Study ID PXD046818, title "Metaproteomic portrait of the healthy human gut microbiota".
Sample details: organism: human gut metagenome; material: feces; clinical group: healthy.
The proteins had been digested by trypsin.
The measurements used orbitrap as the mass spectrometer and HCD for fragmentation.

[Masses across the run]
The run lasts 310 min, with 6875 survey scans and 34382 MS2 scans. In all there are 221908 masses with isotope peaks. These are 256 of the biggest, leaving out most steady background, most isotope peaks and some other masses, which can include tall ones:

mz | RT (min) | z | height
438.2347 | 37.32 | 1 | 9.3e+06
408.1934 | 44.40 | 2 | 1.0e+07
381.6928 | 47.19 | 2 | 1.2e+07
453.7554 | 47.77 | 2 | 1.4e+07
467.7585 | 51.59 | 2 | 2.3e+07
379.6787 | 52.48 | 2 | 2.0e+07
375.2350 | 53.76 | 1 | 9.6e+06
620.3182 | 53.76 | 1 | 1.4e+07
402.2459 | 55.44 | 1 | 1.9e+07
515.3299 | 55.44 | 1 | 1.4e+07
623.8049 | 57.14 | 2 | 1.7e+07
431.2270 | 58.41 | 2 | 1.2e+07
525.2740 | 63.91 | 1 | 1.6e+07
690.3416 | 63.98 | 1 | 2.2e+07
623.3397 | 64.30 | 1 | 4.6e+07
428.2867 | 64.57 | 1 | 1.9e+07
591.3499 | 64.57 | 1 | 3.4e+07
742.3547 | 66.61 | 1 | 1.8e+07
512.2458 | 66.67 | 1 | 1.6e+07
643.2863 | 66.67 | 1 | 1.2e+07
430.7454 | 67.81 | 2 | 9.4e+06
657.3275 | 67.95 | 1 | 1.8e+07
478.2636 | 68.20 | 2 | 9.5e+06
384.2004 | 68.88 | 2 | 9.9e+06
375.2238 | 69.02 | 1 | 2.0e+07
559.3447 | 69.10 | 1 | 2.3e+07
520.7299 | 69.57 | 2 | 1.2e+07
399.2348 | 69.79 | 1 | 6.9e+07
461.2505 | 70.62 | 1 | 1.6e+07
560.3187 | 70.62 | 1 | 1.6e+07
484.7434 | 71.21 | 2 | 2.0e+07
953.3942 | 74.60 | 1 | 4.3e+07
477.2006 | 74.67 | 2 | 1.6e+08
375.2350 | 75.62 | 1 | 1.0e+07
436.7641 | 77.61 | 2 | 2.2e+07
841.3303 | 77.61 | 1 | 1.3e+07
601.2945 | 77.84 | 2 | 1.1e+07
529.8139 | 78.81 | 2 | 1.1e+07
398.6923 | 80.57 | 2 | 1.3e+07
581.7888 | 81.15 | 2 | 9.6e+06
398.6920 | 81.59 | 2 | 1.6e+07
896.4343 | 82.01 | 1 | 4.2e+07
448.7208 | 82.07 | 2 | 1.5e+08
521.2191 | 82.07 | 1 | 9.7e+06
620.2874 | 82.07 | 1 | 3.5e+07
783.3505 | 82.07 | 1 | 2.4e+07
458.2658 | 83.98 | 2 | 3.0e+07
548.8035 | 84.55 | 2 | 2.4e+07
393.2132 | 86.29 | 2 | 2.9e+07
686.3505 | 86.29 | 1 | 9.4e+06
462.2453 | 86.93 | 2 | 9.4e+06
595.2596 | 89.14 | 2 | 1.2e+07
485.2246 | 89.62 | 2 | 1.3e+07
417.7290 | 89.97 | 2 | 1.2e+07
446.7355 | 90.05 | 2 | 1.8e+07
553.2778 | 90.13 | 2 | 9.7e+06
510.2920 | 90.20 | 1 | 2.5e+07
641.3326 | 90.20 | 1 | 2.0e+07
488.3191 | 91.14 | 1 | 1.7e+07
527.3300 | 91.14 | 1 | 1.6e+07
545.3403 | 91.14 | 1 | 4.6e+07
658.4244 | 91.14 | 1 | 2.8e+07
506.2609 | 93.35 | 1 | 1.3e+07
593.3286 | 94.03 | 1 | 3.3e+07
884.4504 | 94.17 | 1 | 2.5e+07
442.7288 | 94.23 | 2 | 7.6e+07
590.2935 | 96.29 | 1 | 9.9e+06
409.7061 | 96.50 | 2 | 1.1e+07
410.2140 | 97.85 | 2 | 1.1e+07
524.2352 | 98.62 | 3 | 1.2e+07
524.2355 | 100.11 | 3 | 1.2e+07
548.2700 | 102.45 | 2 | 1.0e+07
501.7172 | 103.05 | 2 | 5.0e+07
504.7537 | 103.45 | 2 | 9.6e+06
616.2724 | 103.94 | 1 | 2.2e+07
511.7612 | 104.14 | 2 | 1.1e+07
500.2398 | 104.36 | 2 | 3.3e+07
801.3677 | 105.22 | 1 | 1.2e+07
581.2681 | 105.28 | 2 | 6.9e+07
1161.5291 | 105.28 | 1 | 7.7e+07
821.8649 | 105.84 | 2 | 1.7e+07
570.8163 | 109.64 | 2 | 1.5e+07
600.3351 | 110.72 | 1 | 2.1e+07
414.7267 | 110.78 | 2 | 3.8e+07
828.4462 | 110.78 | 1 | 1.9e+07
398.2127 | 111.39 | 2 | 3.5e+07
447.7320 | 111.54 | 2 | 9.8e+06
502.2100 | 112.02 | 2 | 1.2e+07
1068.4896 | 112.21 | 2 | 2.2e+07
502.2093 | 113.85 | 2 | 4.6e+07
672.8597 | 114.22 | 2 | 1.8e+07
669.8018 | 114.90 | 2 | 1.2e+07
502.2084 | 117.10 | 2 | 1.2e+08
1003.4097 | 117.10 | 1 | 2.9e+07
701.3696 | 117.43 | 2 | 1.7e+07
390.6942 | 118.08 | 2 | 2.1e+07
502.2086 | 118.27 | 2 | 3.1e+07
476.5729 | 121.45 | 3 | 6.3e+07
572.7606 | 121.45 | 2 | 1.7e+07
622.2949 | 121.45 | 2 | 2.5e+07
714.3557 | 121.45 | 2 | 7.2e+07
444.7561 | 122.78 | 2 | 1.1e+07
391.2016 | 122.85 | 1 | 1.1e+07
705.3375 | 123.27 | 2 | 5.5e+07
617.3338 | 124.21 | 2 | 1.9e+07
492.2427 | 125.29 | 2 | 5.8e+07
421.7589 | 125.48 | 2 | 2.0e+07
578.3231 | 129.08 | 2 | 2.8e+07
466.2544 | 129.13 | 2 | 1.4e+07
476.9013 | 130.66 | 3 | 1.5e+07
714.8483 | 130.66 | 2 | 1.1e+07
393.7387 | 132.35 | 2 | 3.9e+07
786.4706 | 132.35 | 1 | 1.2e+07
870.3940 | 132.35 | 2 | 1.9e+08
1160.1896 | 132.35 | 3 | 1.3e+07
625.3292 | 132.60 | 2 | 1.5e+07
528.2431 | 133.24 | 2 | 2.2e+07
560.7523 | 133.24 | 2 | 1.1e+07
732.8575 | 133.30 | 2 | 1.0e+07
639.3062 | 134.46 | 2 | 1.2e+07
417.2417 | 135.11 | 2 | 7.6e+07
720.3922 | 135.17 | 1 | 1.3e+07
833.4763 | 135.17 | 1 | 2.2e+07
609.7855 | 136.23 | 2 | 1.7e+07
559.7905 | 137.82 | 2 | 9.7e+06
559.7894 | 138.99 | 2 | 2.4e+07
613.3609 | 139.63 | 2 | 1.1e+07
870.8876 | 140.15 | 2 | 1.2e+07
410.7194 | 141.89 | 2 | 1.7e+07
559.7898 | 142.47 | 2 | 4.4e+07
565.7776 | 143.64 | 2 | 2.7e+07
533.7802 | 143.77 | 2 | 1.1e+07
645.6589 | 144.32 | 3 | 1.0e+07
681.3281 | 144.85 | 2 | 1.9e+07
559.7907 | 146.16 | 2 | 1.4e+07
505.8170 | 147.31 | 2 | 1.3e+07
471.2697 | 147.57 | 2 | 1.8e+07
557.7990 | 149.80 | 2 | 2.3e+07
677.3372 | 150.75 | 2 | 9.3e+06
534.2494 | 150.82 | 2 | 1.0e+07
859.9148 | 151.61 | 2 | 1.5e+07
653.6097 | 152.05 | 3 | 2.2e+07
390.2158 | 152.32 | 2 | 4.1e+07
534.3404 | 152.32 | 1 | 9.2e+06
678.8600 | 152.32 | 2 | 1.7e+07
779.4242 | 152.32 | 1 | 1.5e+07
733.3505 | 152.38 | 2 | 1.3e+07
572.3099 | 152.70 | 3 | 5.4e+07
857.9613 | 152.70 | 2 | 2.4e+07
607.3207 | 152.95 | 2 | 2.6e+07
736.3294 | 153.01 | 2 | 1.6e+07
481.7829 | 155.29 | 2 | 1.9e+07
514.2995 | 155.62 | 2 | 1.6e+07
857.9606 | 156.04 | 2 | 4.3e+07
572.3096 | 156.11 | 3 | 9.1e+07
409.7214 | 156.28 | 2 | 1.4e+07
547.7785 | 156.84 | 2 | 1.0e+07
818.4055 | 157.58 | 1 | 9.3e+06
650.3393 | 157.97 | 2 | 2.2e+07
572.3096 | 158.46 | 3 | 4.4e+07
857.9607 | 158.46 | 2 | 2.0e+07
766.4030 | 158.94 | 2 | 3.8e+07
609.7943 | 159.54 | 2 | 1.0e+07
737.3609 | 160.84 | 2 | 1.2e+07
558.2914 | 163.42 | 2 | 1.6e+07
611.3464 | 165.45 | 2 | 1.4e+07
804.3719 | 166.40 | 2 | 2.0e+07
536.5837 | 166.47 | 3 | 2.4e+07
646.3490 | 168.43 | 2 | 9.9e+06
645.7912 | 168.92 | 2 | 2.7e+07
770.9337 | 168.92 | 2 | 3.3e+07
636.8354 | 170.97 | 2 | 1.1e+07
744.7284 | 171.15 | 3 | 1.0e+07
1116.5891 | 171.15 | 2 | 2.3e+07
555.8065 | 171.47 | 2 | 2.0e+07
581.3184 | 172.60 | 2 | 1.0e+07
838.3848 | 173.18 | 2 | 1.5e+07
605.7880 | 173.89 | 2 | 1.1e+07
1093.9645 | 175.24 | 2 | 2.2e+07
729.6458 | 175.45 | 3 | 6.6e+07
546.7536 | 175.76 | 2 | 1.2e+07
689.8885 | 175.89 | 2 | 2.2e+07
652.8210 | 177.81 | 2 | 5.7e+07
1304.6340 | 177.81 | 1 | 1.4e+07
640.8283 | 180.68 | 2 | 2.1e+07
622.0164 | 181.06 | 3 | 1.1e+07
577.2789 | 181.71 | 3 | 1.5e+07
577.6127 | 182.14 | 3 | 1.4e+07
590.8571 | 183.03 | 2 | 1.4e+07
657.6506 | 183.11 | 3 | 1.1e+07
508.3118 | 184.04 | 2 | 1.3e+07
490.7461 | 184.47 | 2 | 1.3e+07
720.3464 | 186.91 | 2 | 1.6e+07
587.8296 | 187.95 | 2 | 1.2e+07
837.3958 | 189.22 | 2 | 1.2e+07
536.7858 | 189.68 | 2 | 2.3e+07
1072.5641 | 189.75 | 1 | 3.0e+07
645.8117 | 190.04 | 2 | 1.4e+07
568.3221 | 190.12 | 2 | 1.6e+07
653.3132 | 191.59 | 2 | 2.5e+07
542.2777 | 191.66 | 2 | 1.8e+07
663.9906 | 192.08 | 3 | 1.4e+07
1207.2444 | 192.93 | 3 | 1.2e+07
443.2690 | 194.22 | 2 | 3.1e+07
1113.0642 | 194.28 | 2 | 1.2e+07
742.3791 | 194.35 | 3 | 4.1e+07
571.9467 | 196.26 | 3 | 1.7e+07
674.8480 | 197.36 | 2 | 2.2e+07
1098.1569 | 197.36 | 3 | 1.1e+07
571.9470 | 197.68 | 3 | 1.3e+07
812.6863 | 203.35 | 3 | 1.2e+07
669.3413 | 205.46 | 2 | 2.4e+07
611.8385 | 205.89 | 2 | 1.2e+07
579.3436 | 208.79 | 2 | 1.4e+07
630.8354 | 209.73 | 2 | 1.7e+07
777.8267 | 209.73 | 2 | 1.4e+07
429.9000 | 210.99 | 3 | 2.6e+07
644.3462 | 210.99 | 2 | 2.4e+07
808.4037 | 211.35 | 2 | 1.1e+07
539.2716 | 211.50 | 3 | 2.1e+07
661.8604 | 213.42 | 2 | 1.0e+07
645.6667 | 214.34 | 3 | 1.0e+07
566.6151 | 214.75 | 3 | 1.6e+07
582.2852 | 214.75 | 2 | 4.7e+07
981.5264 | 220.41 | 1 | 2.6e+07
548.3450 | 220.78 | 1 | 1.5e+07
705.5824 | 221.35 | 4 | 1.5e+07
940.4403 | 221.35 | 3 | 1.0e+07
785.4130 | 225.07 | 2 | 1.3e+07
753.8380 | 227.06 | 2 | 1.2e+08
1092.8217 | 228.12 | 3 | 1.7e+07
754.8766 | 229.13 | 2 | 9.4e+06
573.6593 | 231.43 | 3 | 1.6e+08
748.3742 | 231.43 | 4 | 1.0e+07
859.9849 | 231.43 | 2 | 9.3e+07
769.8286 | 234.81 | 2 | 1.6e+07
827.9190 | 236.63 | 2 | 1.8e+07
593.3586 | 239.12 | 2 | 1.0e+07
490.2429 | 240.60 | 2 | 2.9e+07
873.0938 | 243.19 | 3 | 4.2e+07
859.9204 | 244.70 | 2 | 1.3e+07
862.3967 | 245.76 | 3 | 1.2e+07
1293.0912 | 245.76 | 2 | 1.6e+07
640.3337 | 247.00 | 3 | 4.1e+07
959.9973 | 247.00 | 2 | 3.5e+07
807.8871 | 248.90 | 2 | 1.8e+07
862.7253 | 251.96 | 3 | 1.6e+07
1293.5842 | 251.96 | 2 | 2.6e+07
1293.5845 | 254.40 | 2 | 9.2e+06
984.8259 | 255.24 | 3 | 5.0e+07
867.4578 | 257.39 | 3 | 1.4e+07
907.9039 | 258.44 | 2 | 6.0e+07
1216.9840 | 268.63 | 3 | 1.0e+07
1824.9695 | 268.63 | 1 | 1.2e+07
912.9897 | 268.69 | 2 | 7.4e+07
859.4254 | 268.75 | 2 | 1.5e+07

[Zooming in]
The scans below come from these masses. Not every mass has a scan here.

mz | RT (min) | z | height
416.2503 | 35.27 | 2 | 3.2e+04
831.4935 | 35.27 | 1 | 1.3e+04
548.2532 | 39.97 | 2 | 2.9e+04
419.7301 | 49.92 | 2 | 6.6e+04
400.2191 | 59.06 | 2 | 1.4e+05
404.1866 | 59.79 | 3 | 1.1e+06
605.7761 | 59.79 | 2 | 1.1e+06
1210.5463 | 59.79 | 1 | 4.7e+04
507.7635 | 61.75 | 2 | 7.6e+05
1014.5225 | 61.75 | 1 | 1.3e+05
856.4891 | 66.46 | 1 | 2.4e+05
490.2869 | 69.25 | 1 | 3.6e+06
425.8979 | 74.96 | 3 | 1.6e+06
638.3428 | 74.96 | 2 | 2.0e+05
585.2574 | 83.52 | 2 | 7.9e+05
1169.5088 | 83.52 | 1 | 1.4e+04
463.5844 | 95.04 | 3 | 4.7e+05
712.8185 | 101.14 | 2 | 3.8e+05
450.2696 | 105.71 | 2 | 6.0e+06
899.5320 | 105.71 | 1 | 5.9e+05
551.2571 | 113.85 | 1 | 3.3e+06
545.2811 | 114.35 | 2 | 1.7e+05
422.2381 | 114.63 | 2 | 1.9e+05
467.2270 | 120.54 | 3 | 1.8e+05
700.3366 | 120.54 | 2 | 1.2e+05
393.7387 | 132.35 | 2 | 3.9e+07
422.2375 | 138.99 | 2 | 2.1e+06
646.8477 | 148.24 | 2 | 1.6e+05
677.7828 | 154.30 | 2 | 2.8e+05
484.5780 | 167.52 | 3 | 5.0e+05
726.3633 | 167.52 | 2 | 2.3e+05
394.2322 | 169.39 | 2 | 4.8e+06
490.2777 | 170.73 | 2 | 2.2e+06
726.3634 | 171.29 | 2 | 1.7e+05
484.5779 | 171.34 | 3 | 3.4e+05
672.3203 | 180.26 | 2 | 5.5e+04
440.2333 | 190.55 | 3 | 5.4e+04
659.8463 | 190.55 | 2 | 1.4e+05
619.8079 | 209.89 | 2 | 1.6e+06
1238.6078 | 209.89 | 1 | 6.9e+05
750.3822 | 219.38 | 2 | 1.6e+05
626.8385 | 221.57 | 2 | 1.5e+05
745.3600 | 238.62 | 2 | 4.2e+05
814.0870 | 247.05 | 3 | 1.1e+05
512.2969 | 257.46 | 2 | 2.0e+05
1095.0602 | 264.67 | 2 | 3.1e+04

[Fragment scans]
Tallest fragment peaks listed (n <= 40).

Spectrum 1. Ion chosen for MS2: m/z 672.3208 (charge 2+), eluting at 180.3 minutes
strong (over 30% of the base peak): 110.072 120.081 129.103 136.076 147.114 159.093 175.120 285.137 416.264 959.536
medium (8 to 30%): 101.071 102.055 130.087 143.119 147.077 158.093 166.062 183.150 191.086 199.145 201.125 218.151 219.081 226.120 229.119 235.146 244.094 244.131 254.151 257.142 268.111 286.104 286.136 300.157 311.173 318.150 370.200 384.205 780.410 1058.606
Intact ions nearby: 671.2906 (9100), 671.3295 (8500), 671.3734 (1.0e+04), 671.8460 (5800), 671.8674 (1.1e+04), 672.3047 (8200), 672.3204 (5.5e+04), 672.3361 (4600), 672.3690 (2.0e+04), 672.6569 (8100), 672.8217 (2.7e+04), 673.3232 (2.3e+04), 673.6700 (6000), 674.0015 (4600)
Likeliest peptide: SSEM(+15.99)LYNWVAK, probability 90%
Assigned peaks: 102.055 (immonium E), 129.103 (y1-H2O), 130.087 (y1-NH3), 136.076 (immonium Y), 147.077 (a2), 147.114 (y1), 159.093 (immonium W), 201.125 (y2-NH3), 218.151 (y2), 286.104 (b3-H2O), 780.410 (y6)

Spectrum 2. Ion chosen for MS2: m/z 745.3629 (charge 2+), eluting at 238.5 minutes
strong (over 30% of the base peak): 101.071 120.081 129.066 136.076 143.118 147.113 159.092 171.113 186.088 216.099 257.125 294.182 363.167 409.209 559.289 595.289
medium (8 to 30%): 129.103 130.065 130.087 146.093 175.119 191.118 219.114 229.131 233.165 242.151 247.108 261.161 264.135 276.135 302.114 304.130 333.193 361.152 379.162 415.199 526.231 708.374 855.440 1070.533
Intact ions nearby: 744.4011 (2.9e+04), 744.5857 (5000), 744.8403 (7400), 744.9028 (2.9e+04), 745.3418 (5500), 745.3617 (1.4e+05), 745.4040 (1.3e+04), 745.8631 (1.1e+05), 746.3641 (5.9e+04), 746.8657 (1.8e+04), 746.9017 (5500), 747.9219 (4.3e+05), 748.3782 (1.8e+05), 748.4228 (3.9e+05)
Likeliest peptide: AGQYSQFIWDFK, probability 99%
Assigned peaks: 101.071 (a2), 120.081 (immonium F), 129.066 (b2), 129.103 (y1-H2O), 130.087 (y1-NH3), 136.076 (immonium Y), 147.113 (y1), 159.092 (immonium W), 186.088 (int GQ), 216.099 (int SQ), 229.131 (a3), 233.165 (int FI-CO), 257.125 (b3), 261.161 (int FI), 276.135 (int QF), 294.182 (y2), 302.114 (int WD), 361.152 (int QYS-H2O), 363.167 (int SQF), 379.162 (int QYS), 409.209 (y3), 415.199 (int IWD), 526.231 (int YSQF), 595.289 (y4), 708.374 (y5), 855.440 (y6), 1070.533 (y8)

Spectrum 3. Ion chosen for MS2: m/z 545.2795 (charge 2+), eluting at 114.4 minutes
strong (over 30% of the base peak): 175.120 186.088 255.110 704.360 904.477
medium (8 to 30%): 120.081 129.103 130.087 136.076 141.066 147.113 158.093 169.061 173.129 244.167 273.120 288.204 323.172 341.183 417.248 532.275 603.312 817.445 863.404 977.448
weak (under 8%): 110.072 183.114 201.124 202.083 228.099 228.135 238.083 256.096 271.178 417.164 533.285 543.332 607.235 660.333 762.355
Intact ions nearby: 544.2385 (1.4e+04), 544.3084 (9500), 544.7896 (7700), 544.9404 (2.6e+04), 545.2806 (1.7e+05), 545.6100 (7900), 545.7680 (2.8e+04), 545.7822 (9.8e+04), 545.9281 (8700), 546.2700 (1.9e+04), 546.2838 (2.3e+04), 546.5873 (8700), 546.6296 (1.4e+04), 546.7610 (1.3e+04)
Likeliest peptide: ANSITADEIR, probability 99%
Assigned peaks: 158.093 (a2), 169.061 (b2-NH3), 173.129 (int SI-CO), 175.120 (y1), 183.114 (int SI-H2O), 186.088 (b2), 201.124 (int SI), 202.083 (int NS), 255.110 (b3-H2O), 256.096 (b3-NH3), 271.178 (y2-NH3), 273.120 (b3), 288.204 (y2), 417.164 (int TADE), 417.248 (y3), 532.275 (y4), 603.312 (y5), 704.360 (y6), 817.445 (y7), 904.477 (y8)

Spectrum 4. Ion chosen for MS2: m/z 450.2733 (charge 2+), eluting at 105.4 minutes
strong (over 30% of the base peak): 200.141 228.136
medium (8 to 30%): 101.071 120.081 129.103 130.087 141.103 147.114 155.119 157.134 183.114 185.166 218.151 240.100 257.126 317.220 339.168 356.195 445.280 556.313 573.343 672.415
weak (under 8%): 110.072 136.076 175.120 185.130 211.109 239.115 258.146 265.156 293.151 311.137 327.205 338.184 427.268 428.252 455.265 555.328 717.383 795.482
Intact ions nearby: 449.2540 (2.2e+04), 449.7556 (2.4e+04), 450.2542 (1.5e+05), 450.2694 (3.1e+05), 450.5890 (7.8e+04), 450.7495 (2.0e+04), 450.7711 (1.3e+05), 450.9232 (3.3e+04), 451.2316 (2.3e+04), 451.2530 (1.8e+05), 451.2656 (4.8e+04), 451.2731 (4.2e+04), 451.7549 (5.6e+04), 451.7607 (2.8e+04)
Likeliest peptide: NLVQQVAK, probability 90%
Assigned peaks: 101.071 (immonium Q), 129.103 (y1-H2O), 130.087 (y1-NH3), 147.114 (y1), 200.141 (a2), 211.109 (b2-NH3), 218.151 (y2), 228.136 (b2), 257.126 (int QQ), 317.220 (y3), 327.205 (b3), 356.195 (int VQQ), 427.268 (y4-H2O), 428.252 (y4-NH3), 445.280 (y4), 455.265 (b4), 556.313 (y5-NH3), 573.343 (y5), 672.415 (y6)

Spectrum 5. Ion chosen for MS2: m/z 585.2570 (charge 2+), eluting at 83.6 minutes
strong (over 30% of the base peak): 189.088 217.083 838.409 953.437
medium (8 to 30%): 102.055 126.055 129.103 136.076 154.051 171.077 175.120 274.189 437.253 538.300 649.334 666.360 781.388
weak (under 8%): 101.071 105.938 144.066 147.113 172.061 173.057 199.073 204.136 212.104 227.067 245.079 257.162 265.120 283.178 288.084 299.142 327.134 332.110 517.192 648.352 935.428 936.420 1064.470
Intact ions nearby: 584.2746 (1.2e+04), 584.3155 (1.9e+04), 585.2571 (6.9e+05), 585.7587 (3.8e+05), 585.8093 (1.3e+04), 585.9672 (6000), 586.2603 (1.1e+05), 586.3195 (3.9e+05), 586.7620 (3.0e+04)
Likeliest peptide: SEDGDQTYVR, probability 99%
Assigned peaks: 101.071 (immonium Q), 102.055 (immonium E), 136.076 (immonium Y), 173.057 (int DG), 175.120 (y1), 189.088 (a2), 199.073 (b2-H2O), 217.083 (b2), 227.067 (int ED-H2O), 245.079 (int ED), 257.162 (y2-NH3), 265.120 (int TY), 274.189 (y2), 288.084 (int DGD), 332.110 (b3), 437.253 (y3), 538.300 (y4), 648.352 (y5-H2O), 649.334 (y5-NH3), 666.360 (y5), 781.388 (y6), 838.409 (y7), 935.428 (y8-H2O), 953.437 (y8), 1064.470 (y9-H2O)

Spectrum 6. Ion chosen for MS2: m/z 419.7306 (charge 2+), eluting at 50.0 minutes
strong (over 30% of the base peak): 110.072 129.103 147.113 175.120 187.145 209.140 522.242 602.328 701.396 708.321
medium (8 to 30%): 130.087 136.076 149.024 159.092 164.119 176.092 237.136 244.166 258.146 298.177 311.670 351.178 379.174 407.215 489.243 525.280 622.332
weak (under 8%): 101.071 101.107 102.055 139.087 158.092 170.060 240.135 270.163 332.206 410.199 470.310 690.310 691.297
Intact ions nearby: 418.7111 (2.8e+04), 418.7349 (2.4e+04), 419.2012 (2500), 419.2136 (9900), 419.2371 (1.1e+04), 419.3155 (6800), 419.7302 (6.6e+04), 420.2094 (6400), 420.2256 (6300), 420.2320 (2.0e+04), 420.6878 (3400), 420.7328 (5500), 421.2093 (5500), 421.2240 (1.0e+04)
Likeliest peptide: no peptide assigned

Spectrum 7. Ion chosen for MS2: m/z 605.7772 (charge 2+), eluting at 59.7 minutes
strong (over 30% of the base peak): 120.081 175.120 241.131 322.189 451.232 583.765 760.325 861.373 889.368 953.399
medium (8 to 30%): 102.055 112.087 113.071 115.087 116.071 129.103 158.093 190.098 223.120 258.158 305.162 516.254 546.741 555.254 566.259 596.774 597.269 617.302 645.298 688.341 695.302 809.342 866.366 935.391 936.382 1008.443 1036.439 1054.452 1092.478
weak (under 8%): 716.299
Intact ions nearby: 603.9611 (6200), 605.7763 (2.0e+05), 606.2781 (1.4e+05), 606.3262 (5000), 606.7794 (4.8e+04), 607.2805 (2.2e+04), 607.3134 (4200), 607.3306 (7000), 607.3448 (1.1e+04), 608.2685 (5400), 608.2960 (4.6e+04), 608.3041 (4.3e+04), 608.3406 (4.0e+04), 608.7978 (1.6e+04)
Likeliest peptide: TRSGNEDEFR, probability 99%
Assigned peaks: 102.055 (immonium E), 112.087 (immonium R-NH3), 120.081 (immonium F), 158.093 (y1-NH3), 175.120 (y1), 241.131 (b2-NH3), 258.158 (b2), 305.162 (y2-NH3), 322.189 (y2), 451.232 (y3), 516.254 (b5), 546.741 (y9-NH3++), 555.254 (y9++), 566.259 (y4), 596.774 (precursor-H2O++), 597.269 (precursor-NH3++), 617.302 (a6), 645.298 (b6), 695.302 (y5), 760.325 (b7), 809.342 (y6), 861.373 (a8), 866.366 (y7), 889.368 (b8), 935.391 (y8-H2O), 936.382 (y8-NH3), 953.399 (y8), 1008.443 (a9), 1036.439 (b9), 1092.478 (y9-NH3)

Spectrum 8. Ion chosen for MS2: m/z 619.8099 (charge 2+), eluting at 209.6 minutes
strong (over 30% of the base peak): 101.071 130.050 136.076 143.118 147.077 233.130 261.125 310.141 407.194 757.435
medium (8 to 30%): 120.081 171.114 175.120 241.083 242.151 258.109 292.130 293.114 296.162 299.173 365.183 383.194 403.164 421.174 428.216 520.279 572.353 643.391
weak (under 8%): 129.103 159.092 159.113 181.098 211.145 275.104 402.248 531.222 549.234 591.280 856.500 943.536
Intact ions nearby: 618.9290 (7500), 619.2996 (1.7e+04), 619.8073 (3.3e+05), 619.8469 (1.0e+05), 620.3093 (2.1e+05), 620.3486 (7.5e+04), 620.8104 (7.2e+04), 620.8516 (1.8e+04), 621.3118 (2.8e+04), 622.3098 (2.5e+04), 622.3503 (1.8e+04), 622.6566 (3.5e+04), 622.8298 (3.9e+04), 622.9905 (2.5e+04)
Likeliest peptide: GLQEYQLPYQ, probability 99%
Assigned peaks: 101.071 (immonium Q), 130.050 (y1-NH3), 136.076 (immonium Y), 143.118 (a2), 147.077 (y1), 171.114 (b2), 211.145 (int LP), 233.130 (int PY-CO), 242.151 (int LQ), 258.109 (int QE), 261.125 (int PY), 292.130 (y2-H2O), 293.114 (y2-NH3), 299.173 (b3), 310.141 (y2), 403.164 (int QEY-H2O), 407.194 (y3), 421.174 (int QEY), 428.216 (b4), 520.279 (y4), 549.234 (int QEYQ), 591.280 (b5)

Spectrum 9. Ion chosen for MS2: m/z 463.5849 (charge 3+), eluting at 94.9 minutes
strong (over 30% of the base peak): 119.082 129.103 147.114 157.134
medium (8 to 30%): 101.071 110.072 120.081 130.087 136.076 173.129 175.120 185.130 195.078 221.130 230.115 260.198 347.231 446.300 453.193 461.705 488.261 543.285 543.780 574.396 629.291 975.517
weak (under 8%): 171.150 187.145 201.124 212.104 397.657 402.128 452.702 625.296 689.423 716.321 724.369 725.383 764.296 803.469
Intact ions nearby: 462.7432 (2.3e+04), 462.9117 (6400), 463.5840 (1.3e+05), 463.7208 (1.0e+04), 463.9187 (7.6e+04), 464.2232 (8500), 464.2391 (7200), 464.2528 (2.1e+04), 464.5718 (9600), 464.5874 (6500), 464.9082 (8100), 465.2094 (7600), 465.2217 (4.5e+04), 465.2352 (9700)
Likeliest peptide: unknown

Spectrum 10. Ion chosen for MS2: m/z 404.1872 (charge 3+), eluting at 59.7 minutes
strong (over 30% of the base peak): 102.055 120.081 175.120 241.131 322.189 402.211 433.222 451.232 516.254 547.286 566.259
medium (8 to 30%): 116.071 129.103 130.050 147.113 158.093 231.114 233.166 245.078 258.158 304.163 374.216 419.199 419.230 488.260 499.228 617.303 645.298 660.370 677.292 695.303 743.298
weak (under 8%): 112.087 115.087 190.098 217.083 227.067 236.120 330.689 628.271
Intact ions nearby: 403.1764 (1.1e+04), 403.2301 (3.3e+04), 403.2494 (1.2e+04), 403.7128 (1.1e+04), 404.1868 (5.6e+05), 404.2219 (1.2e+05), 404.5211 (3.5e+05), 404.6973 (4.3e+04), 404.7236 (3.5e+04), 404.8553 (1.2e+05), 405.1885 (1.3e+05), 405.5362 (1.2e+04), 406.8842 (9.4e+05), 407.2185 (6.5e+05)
Same neutral mass as scan 7, in a different charge state and at about the same time. Recurring here: scan 7's b2, b5, b6, y1, y2, y3, y4 and y5.
Likeliest peptide: TRSGNEDEFR, probability 99%
Assigned peaks: 102.055 (immonium E), 112.087 (immonium R-NH3), 120.081 (immonium F), 158.093 (y1-NH3), 175.120 (y1), 217.083 (int ED-CO), 227.067 (int ED-H2O), 241.131 (b2-NH3), 245.078 (int ED), 258.158 (b2), 322.189 (y2), 374.216 (a4), 402.211 (b4), 433.222 (y3-H2O), 451.232 (y3), 488.260 (a5), 499.228 (b5-NH3), 516.254 (b5), 566.259 (y4), 617.303 (a6), 628.271 (b6-NH3), 645.298 (b6), 677.292 (y5-H2O), 695.303 (y5), 743.298 (b7-NH3)

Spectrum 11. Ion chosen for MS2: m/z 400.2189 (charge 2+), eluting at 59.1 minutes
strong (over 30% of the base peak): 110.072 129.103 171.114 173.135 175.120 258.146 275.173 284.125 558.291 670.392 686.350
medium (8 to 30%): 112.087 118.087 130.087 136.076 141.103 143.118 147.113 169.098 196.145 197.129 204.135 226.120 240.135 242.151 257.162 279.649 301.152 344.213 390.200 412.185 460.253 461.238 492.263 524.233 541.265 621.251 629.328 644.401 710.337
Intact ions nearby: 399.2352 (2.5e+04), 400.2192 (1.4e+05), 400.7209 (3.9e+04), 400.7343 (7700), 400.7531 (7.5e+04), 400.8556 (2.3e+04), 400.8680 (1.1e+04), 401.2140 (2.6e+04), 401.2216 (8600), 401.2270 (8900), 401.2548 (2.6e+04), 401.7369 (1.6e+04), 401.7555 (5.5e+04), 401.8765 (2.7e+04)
Likeliest peptide: IGAPADQK, probability 99%
Assigned peaks: 129.103 (y1-H2O), 130.087 (y1-NH3), 141.103 (int AP-CO), 143.118 (a2), 147.113 (y1), 169.098 (int AP), 171.114 (b2), 226.120 (int GAP), 240.135 (int APA), 242.151 (b3), 257.162 (y2-H2O), 258.146 (y2-NH3), 275.173 (y2), 279.649 (y5++), 284.125 (int PAD), 390.200 (y3), 412.185 (int PADQ), 461.238 (y4), 541.265 (y5-NH3), 558.291 (y5), 629.328 (y6), 686.350 (y7)

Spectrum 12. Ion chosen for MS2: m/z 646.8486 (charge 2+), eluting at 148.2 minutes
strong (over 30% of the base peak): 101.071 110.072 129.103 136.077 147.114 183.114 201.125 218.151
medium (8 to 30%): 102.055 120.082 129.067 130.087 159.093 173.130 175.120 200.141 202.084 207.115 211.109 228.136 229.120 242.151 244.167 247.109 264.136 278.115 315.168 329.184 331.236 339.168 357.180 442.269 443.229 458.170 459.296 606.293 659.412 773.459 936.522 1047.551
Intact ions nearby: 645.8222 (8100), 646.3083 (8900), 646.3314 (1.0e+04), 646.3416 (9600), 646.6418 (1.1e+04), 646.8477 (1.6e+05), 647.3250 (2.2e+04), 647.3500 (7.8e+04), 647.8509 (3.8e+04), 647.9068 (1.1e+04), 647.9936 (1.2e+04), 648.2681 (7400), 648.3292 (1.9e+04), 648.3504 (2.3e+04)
Likeliest peptide: EVQYNSLQIAK, probability 99%
Assigned peaks: 101.071 (immonium Q), 102.055 (a1), 129.103 (y1-H2O), 130.087 (y1-NH3), 136.077 (immonium Y), 147.114 (y1), 200.141 (y2-H2O), 201.125 (a2), 202.084 (int NS), 211.109 (b2-H2O), 218.151 (y2), 228.136 (int VQ), 229.120 (b2), 242.151 (int LQ), 278.115 (int YN), 315.168 (int NSL), 329.184 (a3), 331.236 (y3), 339.168 (b3-H2O), 357.180 (b3), 442.269 (y4-NH3), 443.229 (int NSLQ), 459.296 (y4), 659.412 (y6), 773.459 (y7), 936.522 (y8), 1047.551 (y9-NH3)

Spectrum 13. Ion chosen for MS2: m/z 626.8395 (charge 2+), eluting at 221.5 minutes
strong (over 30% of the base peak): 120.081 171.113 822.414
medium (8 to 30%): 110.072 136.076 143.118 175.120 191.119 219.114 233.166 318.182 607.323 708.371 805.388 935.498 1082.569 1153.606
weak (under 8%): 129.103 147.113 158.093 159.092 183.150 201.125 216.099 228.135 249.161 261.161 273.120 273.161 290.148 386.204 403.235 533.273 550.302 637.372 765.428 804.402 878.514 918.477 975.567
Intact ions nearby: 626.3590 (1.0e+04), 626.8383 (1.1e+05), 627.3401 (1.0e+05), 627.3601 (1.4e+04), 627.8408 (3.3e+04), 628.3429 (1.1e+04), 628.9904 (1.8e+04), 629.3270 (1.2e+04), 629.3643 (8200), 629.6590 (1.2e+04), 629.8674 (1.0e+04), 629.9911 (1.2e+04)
Likeliest peptide: VAFINTGFLDR, probability 99%
Assigned peaks: 120.081 (immonium F), 143.118 (a2), 158.093 (y1-NH3), 171.113 (b2), 175.120 (y1), 191.119 (int AF-CO), 216.099 (int NT), 219.114 (int AF), 228.135 (int IN), 233.166 (int FI-CO), 261.161 (int FI), 273.120 (y2-NH3), 290.148 (y2), 318.182 (b3), 386.204 (y3-NH3), 403.235 (y3), 533.273 (y4-NH3), 550.302 (y4), 607.323 (y5), 708.371 (y6), 804.402 (y7-H2O), 805.388 (y7-NH3), 822.414 (y7), 918.477 (y8-NH3), 935.498 (y8), 1082.569 (y9), 1153.606 (y10)

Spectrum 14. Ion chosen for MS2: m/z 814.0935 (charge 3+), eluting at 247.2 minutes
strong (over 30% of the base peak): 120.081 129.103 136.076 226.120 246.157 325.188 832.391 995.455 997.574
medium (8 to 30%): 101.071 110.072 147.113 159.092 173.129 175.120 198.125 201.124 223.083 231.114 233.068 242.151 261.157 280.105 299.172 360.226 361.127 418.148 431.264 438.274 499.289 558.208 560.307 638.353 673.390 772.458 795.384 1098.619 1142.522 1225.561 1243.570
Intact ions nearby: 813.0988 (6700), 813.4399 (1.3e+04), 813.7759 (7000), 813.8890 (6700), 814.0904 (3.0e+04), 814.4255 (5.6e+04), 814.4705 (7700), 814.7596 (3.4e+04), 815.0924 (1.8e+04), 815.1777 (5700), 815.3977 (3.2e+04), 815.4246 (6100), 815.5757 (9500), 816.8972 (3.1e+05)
Likeliest peptide: KM(+15.99)GP(+15.99)LSADYFTVTPQVLEAVGGK, probability 70%
Assigned peaks: 101.071 (immonium Q), 120.081 (immonium F), 129.103 (y1-H2O), 136.076 (immonium Y), 147.113 (y1), 173.129 (int LS-CO), 198.125 (int PQ-CO), 201.124 (int LS), 226.120 (int PQ), 261.157 (y3), 325.188 (int PQV), 360.226 (y4), 431.264 (y5), 438.274 (int PQVL), 499.289 (y10++), 560.307 (y6), 638.353 (int PQVLEA), 673.390 (y7), 772.458 (y8), 832.391 (b8), 995.455 (b9), 997.574 (y10), 1098.619 (y11), 1142.522 (b10), 1225.561 (b11-H2O), 1243.570 (b11)

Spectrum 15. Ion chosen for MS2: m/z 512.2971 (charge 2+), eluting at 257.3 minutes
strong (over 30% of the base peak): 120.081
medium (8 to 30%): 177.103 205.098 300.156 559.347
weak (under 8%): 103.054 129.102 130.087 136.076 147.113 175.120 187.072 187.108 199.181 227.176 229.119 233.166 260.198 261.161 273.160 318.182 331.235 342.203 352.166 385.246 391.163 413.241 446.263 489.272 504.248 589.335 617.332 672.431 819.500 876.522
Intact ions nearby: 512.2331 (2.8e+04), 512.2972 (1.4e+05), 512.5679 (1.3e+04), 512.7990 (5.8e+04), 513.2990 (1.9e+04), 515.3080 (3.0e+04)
Likeliest peptide: FGFLLDALK, probability 99%
Assigned peaks: 120.081 (immonium F), 129.102 (y1-H2O), 130.087 (y1-NH3), 147.113 (y1), 177.103 (a2), 187.072 (int DA), 199.181 (int LL-CO), 205.098 (b2), 227.176 (int LL), 229.119 (int LD), 233.166 (int FL-CO), 260.198 (y2), 261.161 (int FL), 300.156 (int LDA), 318.182 (int GFL), 331.235 (y3), 342.203 (int LLD), 352.166 (b3), 413.241 (int LLDA), 446.263 (y4), 489.272 (int FLLD), 559.347 (y5), 672.431 (y6), 819.500 (y7), 876.522 (y8)

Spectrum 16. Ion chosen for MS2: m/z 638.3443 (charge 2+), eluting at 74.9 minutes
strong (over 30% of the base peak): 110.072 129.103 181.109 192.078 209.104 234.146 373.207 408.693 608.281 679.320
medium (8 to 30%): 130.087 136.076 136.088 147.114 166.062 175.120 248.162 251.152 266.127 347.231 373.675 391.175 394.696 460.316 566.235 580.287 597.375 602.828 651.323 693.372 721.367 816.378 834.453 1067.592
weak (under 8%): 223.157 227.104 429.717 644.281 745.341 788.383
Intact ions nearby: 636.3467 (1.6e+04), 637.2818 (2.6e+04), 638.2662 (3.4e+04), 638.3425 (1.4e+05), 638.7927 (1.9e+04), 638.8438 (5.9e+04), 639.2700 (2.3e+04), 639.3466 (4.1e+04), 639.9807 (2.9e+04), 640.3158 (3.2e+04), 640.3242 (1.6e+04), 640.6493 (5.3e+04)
Likeliest peptide: AHGGENIHIISK, probability 99%
Assigned peaks: 110.072 (immonium H), 129.103 (y1-H2O), 130.087 (y1-NH3), 147.114 (y1), 181.109 (a2), 209.104 (b2), 223.157 (int IH-CO), 234.146 (y2), 251.152 (int IH), 266.127 (b3), 347.231 (y3), 408.693 (b8++), 460.316 (y4), 566.235 (b6), 597.375 (y5), 602.828 (y11++), 651.323 (a7), 679.320 (b7), 788.383 (a8), 816.378 (b8), 1067.592 (y10)

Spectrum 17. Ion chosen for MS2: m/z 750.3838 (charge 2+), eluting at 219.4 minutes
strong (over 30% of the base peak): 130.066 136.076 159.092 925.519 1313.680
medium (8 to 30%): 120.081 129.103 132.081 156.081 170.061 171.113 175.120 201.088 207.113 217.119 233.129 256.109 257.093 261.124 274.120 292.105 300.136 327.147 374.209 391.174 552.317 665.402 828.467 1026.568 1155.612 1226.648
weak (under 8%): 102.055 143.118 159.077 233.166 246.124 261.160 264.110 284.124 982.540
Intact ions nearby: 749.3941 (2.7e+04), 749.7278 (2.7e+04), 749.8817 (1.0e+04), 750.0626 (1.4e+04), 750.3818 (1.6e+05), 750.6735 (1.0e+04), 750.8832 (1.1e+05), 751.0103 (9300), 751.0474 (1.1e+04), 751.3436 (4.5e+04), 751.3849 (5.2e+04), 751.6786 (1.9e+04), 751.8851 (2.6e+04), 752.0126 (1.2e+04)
Likeliest peptide: WSAETPYLYTLR, probability 99%
Assigned peaks: 102.055 (immonium E), 136.076 (immonium Y), 159.077 (int SA), 159.092 (immonium W), 175.120 (y1), 201.088 (int AE), 233.129 (int PY-CO), 246.124 (a2), 256.109 (b2-H2O), 261.124 (int PY), 274.120 (b2), 327.147 (b3-H2O), 374.209 (int PYL), 552.317 (y4), 665.402 (y5), 828.467 (y6), 925.519 (y7), 1026.568 (y8), 1155.612 (y9), 1226.648 (y10), 1313.680 (y11)

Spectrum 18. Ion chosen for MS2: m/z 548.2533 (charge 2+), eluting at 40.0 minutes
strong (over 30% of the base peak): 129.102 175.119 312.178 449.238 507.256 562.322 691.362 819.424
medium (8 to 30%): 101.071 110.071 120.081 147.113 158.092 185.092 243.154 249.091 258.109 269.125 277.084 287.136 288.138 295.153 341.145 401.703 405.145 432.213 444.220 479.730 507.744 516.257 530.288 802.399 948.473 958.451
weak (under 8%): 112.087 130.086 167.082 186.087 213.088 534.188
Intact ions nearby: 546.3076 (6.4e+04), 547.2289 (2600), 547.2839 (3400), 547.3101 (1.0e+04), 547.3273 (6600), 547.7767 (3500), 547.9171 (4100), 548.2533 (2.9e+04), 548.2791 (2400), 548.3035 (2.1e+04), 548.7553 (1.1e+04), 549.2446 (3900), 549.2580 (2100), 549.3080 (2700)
Likeliest peptide: M(+15.99)EQELHHR, probability 99%
Assigned peaks: 101.071 (immonium Q), 110.071 (immonium H), 112.087 (immonium R-NH3), 158.092 (y1-NH3), 175.119 (y1), 213.088 (b2-CH4SO), 249.091 (a2), 258.109 (int EQ), 277.084 (b2), 295.153 (y2-NH3), 312.178 (y2), 341.145 (b3-CH4SO), 401.703 (y6-NH3++), 405.145 (b3), 432.213 (y3-NH3), 449.238 (y3), 516.257 (precursor-CH4SO++), 534.188 (b4), 562.322 (y4), 691.362 (y5), 802.399 (y6-NH3), 819.424 (y6), 948.473 (y7)

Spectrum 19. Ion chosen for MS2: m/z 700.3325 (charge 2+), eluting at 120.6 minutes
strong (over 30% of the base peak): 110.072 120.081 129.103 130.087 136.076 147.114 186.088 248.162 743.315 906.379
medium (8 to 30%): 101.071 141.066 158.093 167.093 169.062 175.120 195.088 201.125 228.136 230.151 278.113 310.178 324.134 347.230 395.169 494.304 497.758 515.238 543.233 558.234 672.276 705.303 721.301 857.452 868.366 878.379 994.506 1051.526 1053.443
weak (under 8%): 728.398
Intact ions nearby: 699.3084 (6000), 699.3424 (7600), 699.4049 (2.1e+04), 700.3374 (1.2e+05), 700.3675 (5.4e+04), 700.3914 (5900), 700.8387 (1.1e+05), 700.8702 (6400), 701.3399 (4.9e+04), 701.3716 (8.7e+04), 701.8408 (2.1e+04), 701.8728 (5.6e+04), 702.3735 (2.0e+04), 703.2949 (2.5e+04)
Likeliest peptide: ANYGHEAYFVTK, probability 99%
Assigned peaks: 110.072 (immonium H), 120.081 (immonium F), 129.103 (y1-H2O), 130.087 (y1-NH3), 136.076 (immonium Y), 147.114 (y1), 158.093 (a2), 167.093 (int GH-CO), 169.062 (b2-NH3), 186.088 (b2), 195.088 (int GH), 201.125 (int VT), 230.151 (y2-H2O), 248.162 (y2), 278.113 (int NY), 324.134 (int GHE), 347.230 (y3), 395.169 (int GHEA), 494.304 (y4), 497.758 (y8++), 515.238 (a5), 543.233 (b5), 672.276 (b6), 728.398 (y6), 743.315 (b7), 857.452 (y7), 878.379 (a8), 906.379 (b8), 994.506 (y8), 1051.526 (y9), 1053.443 (b9)

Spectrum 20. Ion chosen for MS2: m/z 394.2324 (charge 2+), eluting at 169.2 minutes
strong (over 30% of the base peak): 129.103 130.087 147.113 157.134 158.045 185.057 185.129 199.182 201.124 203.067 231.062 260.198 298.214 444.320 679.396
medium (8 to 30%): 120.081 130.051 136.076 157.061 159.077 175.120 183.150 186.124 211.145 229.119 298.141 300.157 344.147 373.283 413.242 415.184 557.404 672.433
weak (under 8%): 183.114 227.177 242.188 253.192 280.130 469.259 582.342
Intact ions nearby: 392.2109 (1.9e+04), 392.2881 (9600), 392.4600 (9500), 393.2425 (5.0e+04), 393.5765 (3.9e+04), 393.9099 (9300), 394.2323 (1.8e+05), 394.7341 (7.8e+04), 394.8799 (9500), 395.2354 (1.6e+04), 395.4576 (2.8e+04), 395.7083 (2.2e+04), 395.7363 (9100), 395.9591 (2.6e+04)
Likeliest peptide: N(+0.98)DIALIK, probability 70% / N(+0.98)DIALLK, probability 30%
The sequence fits with Ile and with Leu.
Assigned peaks for the leading candidate: 129.103 (y1-H2O), 130.087 (y1-NH3), 147.113 (y1), 203.067 (a2), 231.062 (b2), 242.188 (y2-H2O), 260.198 (y2), 298.214 (int IAL), 300.157 (int DIA), 344.147 (b3), 373.283 (y3), 413.242 (int DIAL), 415.184 (b4), 444.320 (y4), 557.404 (y5), 672.433 (y6)

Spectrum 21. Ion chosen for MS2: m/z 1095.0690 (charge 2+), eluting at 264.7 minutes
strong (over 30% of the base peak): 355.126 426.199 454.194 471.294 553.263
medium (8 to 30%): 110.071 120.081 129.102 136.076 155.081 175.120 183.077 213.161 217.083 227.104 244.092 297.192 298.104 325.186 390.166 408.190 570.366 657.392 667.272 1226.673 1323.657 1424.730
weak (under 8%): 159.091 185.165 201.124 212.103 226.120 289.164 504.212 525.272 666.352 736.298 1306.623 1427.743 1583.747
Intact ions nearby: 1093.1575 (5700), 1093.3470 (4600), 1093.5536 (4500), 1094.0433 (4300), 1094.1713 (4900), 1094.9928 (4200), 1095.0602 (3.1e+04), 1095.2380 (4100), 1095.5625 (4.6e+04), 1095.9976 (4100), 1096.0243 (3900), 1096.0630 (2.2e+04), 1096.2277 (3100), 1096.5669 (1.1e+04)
Likeliest peptide: (-17.03)-QADGVVIVTPEYNYSVPGGLK, probability 99%
Assigned peaks: 129.102 (y1-H2O), 136.076 (immonium Y), 155.081 (a2), 183.077 (b2), 185.165 (int VI-CO), 201.124 (int VT), 212.103 (int PGG), 213.161 (int VI), 227.104 (int PE), 244.092 (int ADG), 298.104 (b3), 325.186 (int PGGL), 355.126 (b4), 390.166 (int PEY), 426.199 (a5), 454.194 (b5), 471.294 (y5), 504.212 (int PEYN), 553.263 (b6), 570.366 (y6), 657.392 (y7), 666.352 (b7), 667.272 (int PEYNY), 1306.623 (y12-NH3), 1323.657 (y12)

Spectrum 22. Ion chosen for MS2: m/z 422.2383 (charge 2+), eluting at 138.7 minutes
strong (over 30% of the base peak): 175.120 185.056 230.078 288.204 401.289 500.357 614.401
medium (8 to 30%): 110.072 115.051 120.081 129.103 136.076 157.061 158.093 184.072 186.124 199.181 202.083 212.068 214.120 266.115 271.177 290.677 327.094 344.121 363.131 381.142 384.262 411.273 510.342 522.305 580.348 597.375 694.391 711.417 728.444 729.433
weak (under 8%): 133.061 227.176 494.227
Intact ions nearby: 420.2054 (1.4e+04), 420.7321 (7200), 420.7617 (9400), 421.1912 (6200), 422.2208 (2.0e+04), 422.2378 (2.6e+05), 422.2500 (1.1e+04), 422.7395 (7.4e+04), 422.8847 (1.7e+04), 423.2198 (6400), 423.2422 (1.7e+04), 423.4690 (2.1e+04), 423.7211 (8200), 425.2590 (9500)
Likeliest peptide: NNDVIIR, probability 80% / NDNVIIR, probability 15%
The order of two neighbouring residues is in doubt.
Assigned peaks for the leading candidate: 158.093 (y1-NH3), 175.120 (y1), 199.181 (int II-CO), 202.083 (int ND-CO), 212.068 (b2-NH3), 227.176 (int II), 230.078 (int ND), 271.177 (y2-NH3), 288.204 (y2), 327.094 (b3-NH3), 344.121 (b3), 384.262 (y3-NH3), 401.289 (y3), 500.357 (y4), 597.375 (y5-H2O), 711.417 (y6-H2O), 729.433 (y6)

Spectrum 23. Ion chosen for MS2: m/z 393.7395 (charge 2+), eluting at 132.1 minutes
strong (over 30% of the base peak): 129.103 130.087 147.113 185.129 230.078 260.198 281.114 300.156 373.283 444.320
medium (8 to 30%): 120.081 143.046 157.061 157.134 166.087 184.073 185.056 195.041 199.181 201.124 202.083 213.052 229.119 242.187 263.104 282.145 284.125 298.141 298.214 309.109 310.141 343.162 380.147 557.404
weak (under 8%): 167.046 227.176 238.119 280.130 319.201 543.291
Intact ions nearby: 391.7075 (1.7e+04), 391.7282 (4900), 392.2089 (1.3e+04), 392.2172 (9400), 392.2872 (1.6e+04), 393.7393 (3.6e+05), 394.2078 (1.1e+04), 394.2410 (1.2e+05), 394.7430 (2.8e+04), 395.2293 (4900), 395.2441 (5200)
Likeliest peptide: NDIALIK, probability 60% / NDIALLK, probability 40%
The sequence fits with Ile and with Leu.
Assigned peaks for the leading candidate: 129.103 (y1-H2O), 130.087 (y1-NH3), 147.113 (y1), 157.134 (int IA-CO), 185.129 (int IA), 199.181 (int LI-CO), 201.124 (int DI-CO), 202.083 (a2), 213.052 (b2-NH3), 227.176 (int LI), 229.119 (int DI), 230.078 (b2), 242.187 (y2-H2O), 260.198 (y2), 298.214 (int IAL), 300.156 (int DIA), 343.162 (b3), 373.283 (y3), 444.320 (y4), 557.404 (y5)

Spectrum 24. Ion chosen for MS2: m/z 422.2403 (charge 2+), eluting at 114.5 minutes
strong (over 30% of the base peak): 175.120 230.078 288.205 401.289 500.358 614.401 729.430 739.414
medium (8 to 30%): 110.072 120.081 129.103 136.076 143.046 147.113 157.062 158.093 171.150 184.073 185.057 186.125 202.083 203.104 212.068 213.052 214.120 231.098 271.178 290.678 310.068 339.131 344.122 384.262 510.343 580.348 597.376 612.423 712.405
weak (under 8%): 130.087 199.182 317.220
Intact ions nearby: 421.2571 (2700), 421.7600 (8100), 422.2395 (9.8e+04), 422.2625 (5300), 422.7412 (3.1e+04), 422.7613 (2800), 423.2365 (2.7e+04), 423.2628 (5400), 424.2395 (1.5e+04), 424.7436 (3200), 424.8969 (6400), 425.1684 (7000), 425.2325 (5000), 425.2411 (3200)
Likeliest peptide: NDNVIIR, probability 50% / NNDVIIR, probability 25%
The order of two neighbouring residues is in doubt.
Assigned peaks for the leading candidate: 158.093 (y1-NH3), 175.120 (y1), 186.125 (int NV-CO), 202.083 (a2), 212.068 (b2-H2O), 213.052 (b2-NH3), 214.120 (int NV), 230.078 (b2), 271.178 (y2-NH3), 288.205 (y2), 344.122 (b3), 384.262 (y3-NH3), 401.289 (y3), 500.358 (y4), 597.376 (y5-NH3), 614.401 (y5), 712.405 (y6-NH3), 729.430 (y6)

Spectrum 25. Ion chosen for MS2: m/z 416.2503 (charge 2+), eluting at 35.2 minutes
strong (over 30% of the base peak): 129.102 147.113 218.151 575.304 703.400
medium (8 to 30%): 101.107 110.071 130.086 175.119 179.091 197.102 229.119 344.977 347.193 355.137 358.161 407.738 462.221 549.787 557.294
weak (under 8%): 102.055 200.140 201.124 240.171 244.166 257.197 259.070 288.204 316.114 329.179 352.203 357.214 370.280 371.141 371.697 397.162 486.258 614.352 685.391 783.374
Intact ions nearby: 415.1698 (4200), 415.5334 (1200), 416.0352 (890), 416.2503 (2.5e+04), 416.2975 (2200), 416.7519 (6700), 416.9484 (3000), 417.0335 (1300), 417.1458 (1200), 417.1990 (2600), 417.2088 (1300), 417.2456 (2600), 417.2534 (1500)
Likeliest peptide: KKLEDAK, probability 95%
Assigned peaks: 101.107 (a1), 102.055 (immonium E), 129.102 (y1-H2O), 130.086 (y1-NH3), 147.113 (y1), 200.140 (y2-H2O), 201.124 (y2-NH3), 218.151 (y2), 240.171 (b2-NH3), 257.197 (b2), 316.114 (int EDA), 352.203 (y6++), 358.161 (int LED), 370.280 (b3), 407.738 (precursor-NH3++), 462.221 (y4), 486.258 (int KLED), 557.294 (y5-H2O), 575.304 (y5), 614.352 (b5), 685.391 (b6), 703.400 (y6)

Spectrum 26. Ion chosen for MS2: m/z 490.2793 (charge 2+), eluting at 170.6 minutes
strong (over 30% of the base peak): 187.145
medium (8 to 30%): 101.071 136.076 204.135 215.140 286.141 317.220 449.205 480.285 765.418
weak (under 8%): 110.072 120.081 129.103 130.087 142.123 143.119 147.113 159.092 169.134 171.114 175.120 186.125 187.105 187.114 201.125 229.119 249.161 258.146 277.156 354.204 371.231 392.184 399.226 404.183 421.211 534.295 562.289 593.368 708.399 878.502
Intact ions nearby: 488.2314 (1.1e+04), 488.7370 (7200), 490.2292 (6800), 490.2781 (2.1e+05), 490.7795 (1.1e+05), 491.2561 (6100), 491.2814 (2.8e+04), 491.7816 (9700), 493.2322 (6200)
Likeliest peptide: TLGDIYLGK, probability 99%
Assigned peaks: 129.103 (y1-H2O), 130.087 (y1-NH3), 136.076 (immonium Y), 143.119 (int LG-CO), 147.113 (y1), 171.114 (int LG), 186.125 (y2-H2O), 187.145 (a2), 201.125 (int DI-CO), 204.135 (y2), 215.140 (b2), 229.119 (int DI), 249.161 (int IY-CO), 277.156 (int IY), 286.141 (int LGD), 317.220 (y3), 392.184 (int DIY), 399.226 (int LGDI), 449.205 (int GDIY), 480.285 (y4), 593.368 (y5), 708.399 (y6), 765.418 (y7), 878.502 (y8)

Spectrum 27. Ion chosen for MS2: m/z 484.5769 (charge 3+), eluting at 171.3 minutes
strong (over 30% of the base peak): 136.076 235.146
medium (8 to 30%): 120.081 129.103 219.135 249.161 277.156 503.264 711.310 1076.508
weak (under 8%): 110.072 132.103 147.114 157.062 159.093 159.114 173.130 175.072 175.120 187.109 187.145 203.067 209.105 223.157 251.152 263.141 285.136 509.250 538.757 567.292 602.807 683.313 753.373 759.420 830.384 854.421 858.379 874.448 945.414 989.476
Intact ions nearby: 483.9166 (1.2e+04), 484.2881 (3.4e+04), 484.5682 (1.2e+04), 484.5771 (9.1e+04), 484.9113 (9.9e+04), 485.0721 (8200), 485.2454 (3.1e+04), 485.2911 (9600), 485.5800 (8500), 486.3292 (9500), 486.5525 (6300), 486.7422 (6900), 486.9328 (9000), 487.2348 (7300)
Likeliest peptide: IYVSDDGKAHFSI, probability 99%
Assigned peaks: 110.072 (immonium H), 120.081 (immonium F), 132.103 (y1), 136.076 (immonium Y), 159.114 (int VS-CO), 175.072 (int SD-CO), 187.109 (int VS), 203.067 (int SD), 209.105 (int AH), 219.135 (y2), 235.146 (int YV-CO), 249.161 (a2), 263.141 (int YV), 277.156 (b2), 285.136 (int HF), 503.264 (y4), 538.757 (y10++), 759.420 (y7), 874.448 (y8), 989.476 (y9), 1076.508 (y10)

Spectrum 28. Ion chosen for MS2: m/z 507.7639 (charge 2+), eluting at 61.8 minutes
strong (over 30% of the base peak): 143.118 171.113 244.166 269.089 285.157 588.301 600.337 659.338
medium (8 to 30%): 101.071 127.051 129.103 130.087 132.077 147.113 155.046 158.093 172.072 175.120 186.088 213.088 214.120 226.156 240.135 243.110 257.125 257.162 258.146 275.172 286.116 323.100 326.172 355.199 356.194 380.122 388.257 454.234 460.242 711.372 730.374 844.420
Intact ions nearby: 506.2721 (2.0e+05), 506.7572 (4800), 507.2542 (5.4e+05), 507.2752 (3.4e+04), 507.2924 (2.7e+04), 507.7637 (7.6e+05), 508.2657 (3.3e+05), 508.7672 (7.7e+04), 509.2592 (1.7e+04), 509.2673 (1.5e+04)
Likeliest peptide: AVNAAGASEPK, probability 99%
Assigned peaks: 129.103 (y1-H2O), 130.087 (y1-NH3), 143.118 (a2), 147.113 (y1), 158.093 (int NA-CO), 171.113 (b2), 186.088 (int NA), 214.120 (int VN), 226.156 (y2-H2O), 244.166 (y2), 257.125 (int NAA), 257.162 (a3), 285.157 (b3), 355.199 (y3-H2O), 356.194 (b4), 460.242 (y4), 588.301 (y6), 659.338 (y7), 730.374 (y8), 844.420 (y9)

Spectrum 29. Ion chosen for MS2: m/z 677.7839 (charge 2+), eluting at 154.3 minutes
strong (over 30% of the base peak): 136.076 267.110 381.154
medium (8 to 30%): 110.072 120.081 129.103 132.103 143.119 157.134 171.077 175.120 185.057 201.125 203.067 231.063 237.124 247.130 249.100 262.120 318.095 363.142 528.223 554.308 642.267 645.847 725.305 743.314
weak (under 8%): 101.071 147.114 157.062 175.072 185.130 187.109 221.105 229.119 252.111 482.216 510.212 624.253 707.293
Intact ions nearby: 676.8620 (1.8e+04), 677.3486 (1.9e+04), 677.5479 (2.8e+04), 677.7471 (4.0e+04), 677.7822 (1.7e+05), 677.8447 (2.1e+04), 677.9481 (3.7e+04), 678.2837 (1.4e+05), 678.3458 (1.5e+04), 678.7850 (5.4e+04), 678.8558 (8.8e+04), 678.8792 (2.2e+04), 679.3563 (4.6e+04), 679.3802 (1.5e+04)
Likeliest peptide: EHNFNTYSDDI, probability 99%
Assigned peaks: 110.072 (immonium H), 120.081 (immonium F), 132.103 (y1), 136.076 (immonium Y), 175.072 (int SD-CO), 185.057 (int SD-H2O), 203.067 (int SD), 229.119 (y2-H2O), 231.063 (int DD), 247.130 (y2), 249.100 (b2-H2O), 252.111 (int HN), 262.120 (int NF), 267.110 (b2), 318.095 (int SDD), 363.142 (b3-H2O), 381.154 (b3), 510.212 (b4-H2O), 528.223 (b4), 624.253 (b5-H2O), 642.267 (b5), 725.305 (b6-H2O), 743.314 (b6)

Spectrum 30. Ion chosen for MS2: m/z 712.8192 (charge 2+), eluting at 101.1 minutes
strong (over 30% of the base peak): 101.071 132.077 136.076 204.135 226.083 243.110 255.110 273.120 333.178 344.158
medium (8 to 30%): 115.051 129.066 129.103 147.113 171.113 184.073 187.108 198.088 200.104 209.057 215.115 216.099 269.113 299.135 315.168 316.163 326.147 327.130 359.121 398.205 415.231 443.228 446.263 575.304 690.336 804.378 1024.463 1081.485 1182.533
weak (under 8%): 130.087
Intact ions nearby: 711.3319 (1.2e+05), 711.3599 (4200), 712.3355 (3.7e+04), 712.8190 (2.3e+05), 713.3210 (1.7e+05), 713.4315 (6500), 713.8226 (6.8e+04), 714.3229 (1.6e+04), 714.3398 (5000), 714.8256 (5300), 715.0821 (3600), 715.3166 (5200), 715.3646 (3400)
Likeliest peptide: NQTGGYNDEIEGK, probability 99%
Assigned peaks: 101.071 (immonium Q), 115.051 (int GG), 129.103 (y1-H2O), 130.087 (y1-NH3), 136.076 (immonium Y), 147.113 (y1), 187.108 (y2-NH3), 198.088 (int TGG-H2O), 204.135 (y2), 215.115 (a2), 216.099 (int TGG), 226.083 (b2-NH3), 243.110 (b2), 315.168 (y3-H2O), 316.163 (a3), 326.147 (b3-H2O), 327.130 (b3-NH3), 333.178 (y3), 344.158 (b3), 359.121 (int NDE), 446.263 (y4), 575.304 (y5), 690.336 (y6), 804.378 (y7), 1024.463 (y9), 1081.485 (y10), 1182.533 (y11)

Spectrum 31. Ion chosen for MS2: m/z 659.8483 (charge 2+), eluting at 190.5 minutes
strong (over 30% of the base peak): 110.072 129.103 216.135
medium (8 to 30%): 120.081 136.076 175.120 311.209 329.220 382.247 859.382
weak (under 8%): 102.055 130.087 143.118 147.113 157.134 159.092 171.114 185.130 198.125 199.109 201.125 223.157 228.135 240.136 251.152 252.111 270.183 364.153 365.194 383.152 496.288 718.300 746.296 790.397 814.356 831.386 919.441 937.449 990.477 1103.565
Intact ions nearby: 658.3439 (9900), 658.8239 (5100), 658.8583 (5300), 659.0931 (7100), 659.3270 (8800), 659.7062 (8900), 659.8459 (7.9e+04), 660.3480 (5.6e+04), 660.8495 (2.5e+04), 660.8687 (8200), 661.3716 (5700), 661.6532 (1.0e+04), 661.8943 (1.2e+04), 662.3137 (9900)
Likeliest peptide: SKIAEYMNHLI, probability 99%
Assigned peaks: 102.055 (immonium E), 110.072 (immonium H), 136.076 (immonium Y), 198.125 (b2-H2O), 199.109 (b2-NH3), 216.135 (b2), 311.209 (b3-H2O), 329.220 (b3), 364.153 (int AEY), 365.194 (int NHL), 382.247 (y3), 383.152 (int MNH), 496.288 (y4), 790.397 (y6), 919.441 (y7), 937.449 (b8), 990.477 (y8), 1103.565 (y9)

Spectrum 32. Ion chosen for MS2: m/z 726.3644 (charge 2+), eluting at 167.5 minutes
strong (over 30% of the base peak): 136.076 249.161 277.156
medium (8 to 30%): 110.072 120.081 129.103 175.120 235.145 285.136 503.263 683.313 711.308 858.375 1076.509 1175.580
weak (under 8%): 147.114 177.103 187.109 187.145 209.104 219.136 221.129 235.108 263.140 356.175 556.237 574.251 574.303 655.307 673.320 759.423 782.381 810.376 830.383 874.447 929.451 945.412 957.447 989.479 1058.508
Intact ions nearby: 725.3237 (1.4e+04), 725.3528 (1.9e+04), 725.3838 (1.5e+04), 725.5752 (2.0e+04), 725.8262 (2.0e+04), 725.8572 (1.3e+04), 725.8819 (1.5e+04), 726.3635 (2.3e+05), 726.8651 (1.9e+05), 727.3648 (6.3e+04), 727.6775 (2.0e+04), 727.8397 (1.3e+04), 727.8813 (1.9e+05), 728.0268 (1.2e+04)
Same neutral mass as scan 27, at another charge, but 4 min earlier. Recurring here: that scan's b2, y2, y4, y7, y8, y9 and y10.
Likeliest peptide: IYVSDDGKAHFSI, probability 99%
Assigned peaks: 110.072 (immonium H), 120.081 (immonium F), 136.076 (immonium Y), 187.109 (int VS), 209.104 (int AH), 219.136 (y2), 235.108 (int FS), 235.145 (int YV-CO), 249.161 (a2), 263.140 (int YV), 277.156 (b2), 285.136 (int HF), 356.175 (int AHF), 503.263 (y4), 574.303 (y5), 759.423 (y7), 874.447 (y8), 989.479 (y9), 1058.508 (y10-H2O), 1076.509 (y10), 1175.580 (y11)

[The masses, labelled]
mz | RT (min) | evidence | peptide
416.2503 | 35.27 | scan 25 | KKLEDAK
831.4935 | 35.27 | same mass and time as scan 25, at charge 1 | KKLEDAK
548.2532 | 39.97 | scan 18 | M(+15.99)EQELHHR
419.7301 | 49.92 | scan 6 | unknown
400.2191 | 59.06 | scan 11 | IGAPADQK
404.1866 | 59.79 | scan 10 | TRSGNEDEFR
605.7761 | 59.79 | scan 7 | TRSGNEDEFR
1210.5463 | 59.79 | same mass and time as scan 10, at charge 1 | TRSGNEDEFR
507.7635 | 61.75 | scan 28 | AVNAAGASEPK
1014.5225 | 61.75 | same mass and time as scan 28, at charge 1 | AVNAAGASEPK
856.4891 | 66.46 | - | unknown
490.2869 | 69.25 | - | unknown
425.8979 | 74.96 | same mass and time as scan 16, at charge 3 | AHGGENIHIISK
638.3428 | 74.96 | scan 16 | AHGGENIHIISK
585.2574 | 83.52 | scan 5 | SEDGDQTYVR
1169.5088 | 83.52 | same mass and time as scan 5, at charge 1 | SEDGDQTYVR
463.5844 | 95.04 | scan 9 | unknown
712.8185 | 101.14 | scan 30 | NQTGGYNDEIEGK
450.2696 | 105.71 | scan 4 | NLVQQVAK
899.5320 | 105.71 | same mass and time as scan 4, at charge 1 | NLVQQVAK
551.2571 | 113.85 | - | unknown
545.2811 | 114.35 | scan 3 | ANSITADEIR
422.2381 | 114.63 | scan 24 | NDNVIIR (uncertain)
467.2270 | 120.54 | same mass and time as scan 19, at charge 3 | ANYGHEAYFVTK
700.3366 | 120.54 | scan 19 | ANYGHEAYFVTK
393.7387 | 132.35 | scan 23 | NDIALIK (I or L uncertain)
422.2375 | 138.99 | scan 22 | NNDVIIR (uncertain)
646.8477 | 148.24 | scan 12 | EVQYNSLQIAK
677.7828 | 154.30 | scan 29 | EHNFNTYSDDI
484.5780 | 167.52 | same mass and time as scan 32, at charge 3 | IYVSDDGKAHFSI
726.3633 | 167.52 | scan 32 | IYVSDDGKAHFSI
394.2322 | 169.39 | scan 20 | N(+0.98)DIALIK (I or L uncertain)
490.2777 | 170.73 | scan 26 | TLGDIYLGK
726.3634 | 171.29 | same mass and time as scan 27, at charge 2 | IYVSDDGKAHFSI
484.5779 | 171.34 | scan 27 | IYVSDDGKAHFSI
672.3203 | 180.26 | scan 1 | SSEM(+15.99)LYNWVAK
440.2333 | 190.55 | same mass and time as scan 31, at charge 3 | SKIAEYMNHLI
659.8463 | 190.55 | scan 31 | SKIAEYMNHLI
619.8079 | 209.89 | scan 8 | GLQEYQLPYQ
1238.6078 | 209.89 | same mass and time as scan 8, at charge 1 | GLQEYQLPYQ
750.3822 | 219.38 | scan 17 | WSAETPYLYTLR
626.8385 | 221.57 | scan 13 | VAFINTGFLDR
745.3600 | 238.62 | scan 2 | AGQYSQFIWDFK
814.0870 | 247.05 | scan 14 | KM(+15.99)GP(+15.99)LSADYFTVTPQVLEAVGGK (uncertain)
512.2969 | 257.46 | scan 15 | FGFLLDALK
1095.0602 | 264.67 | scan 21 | (-17.03)-QADGVVIVTPEYNYSVPGGLK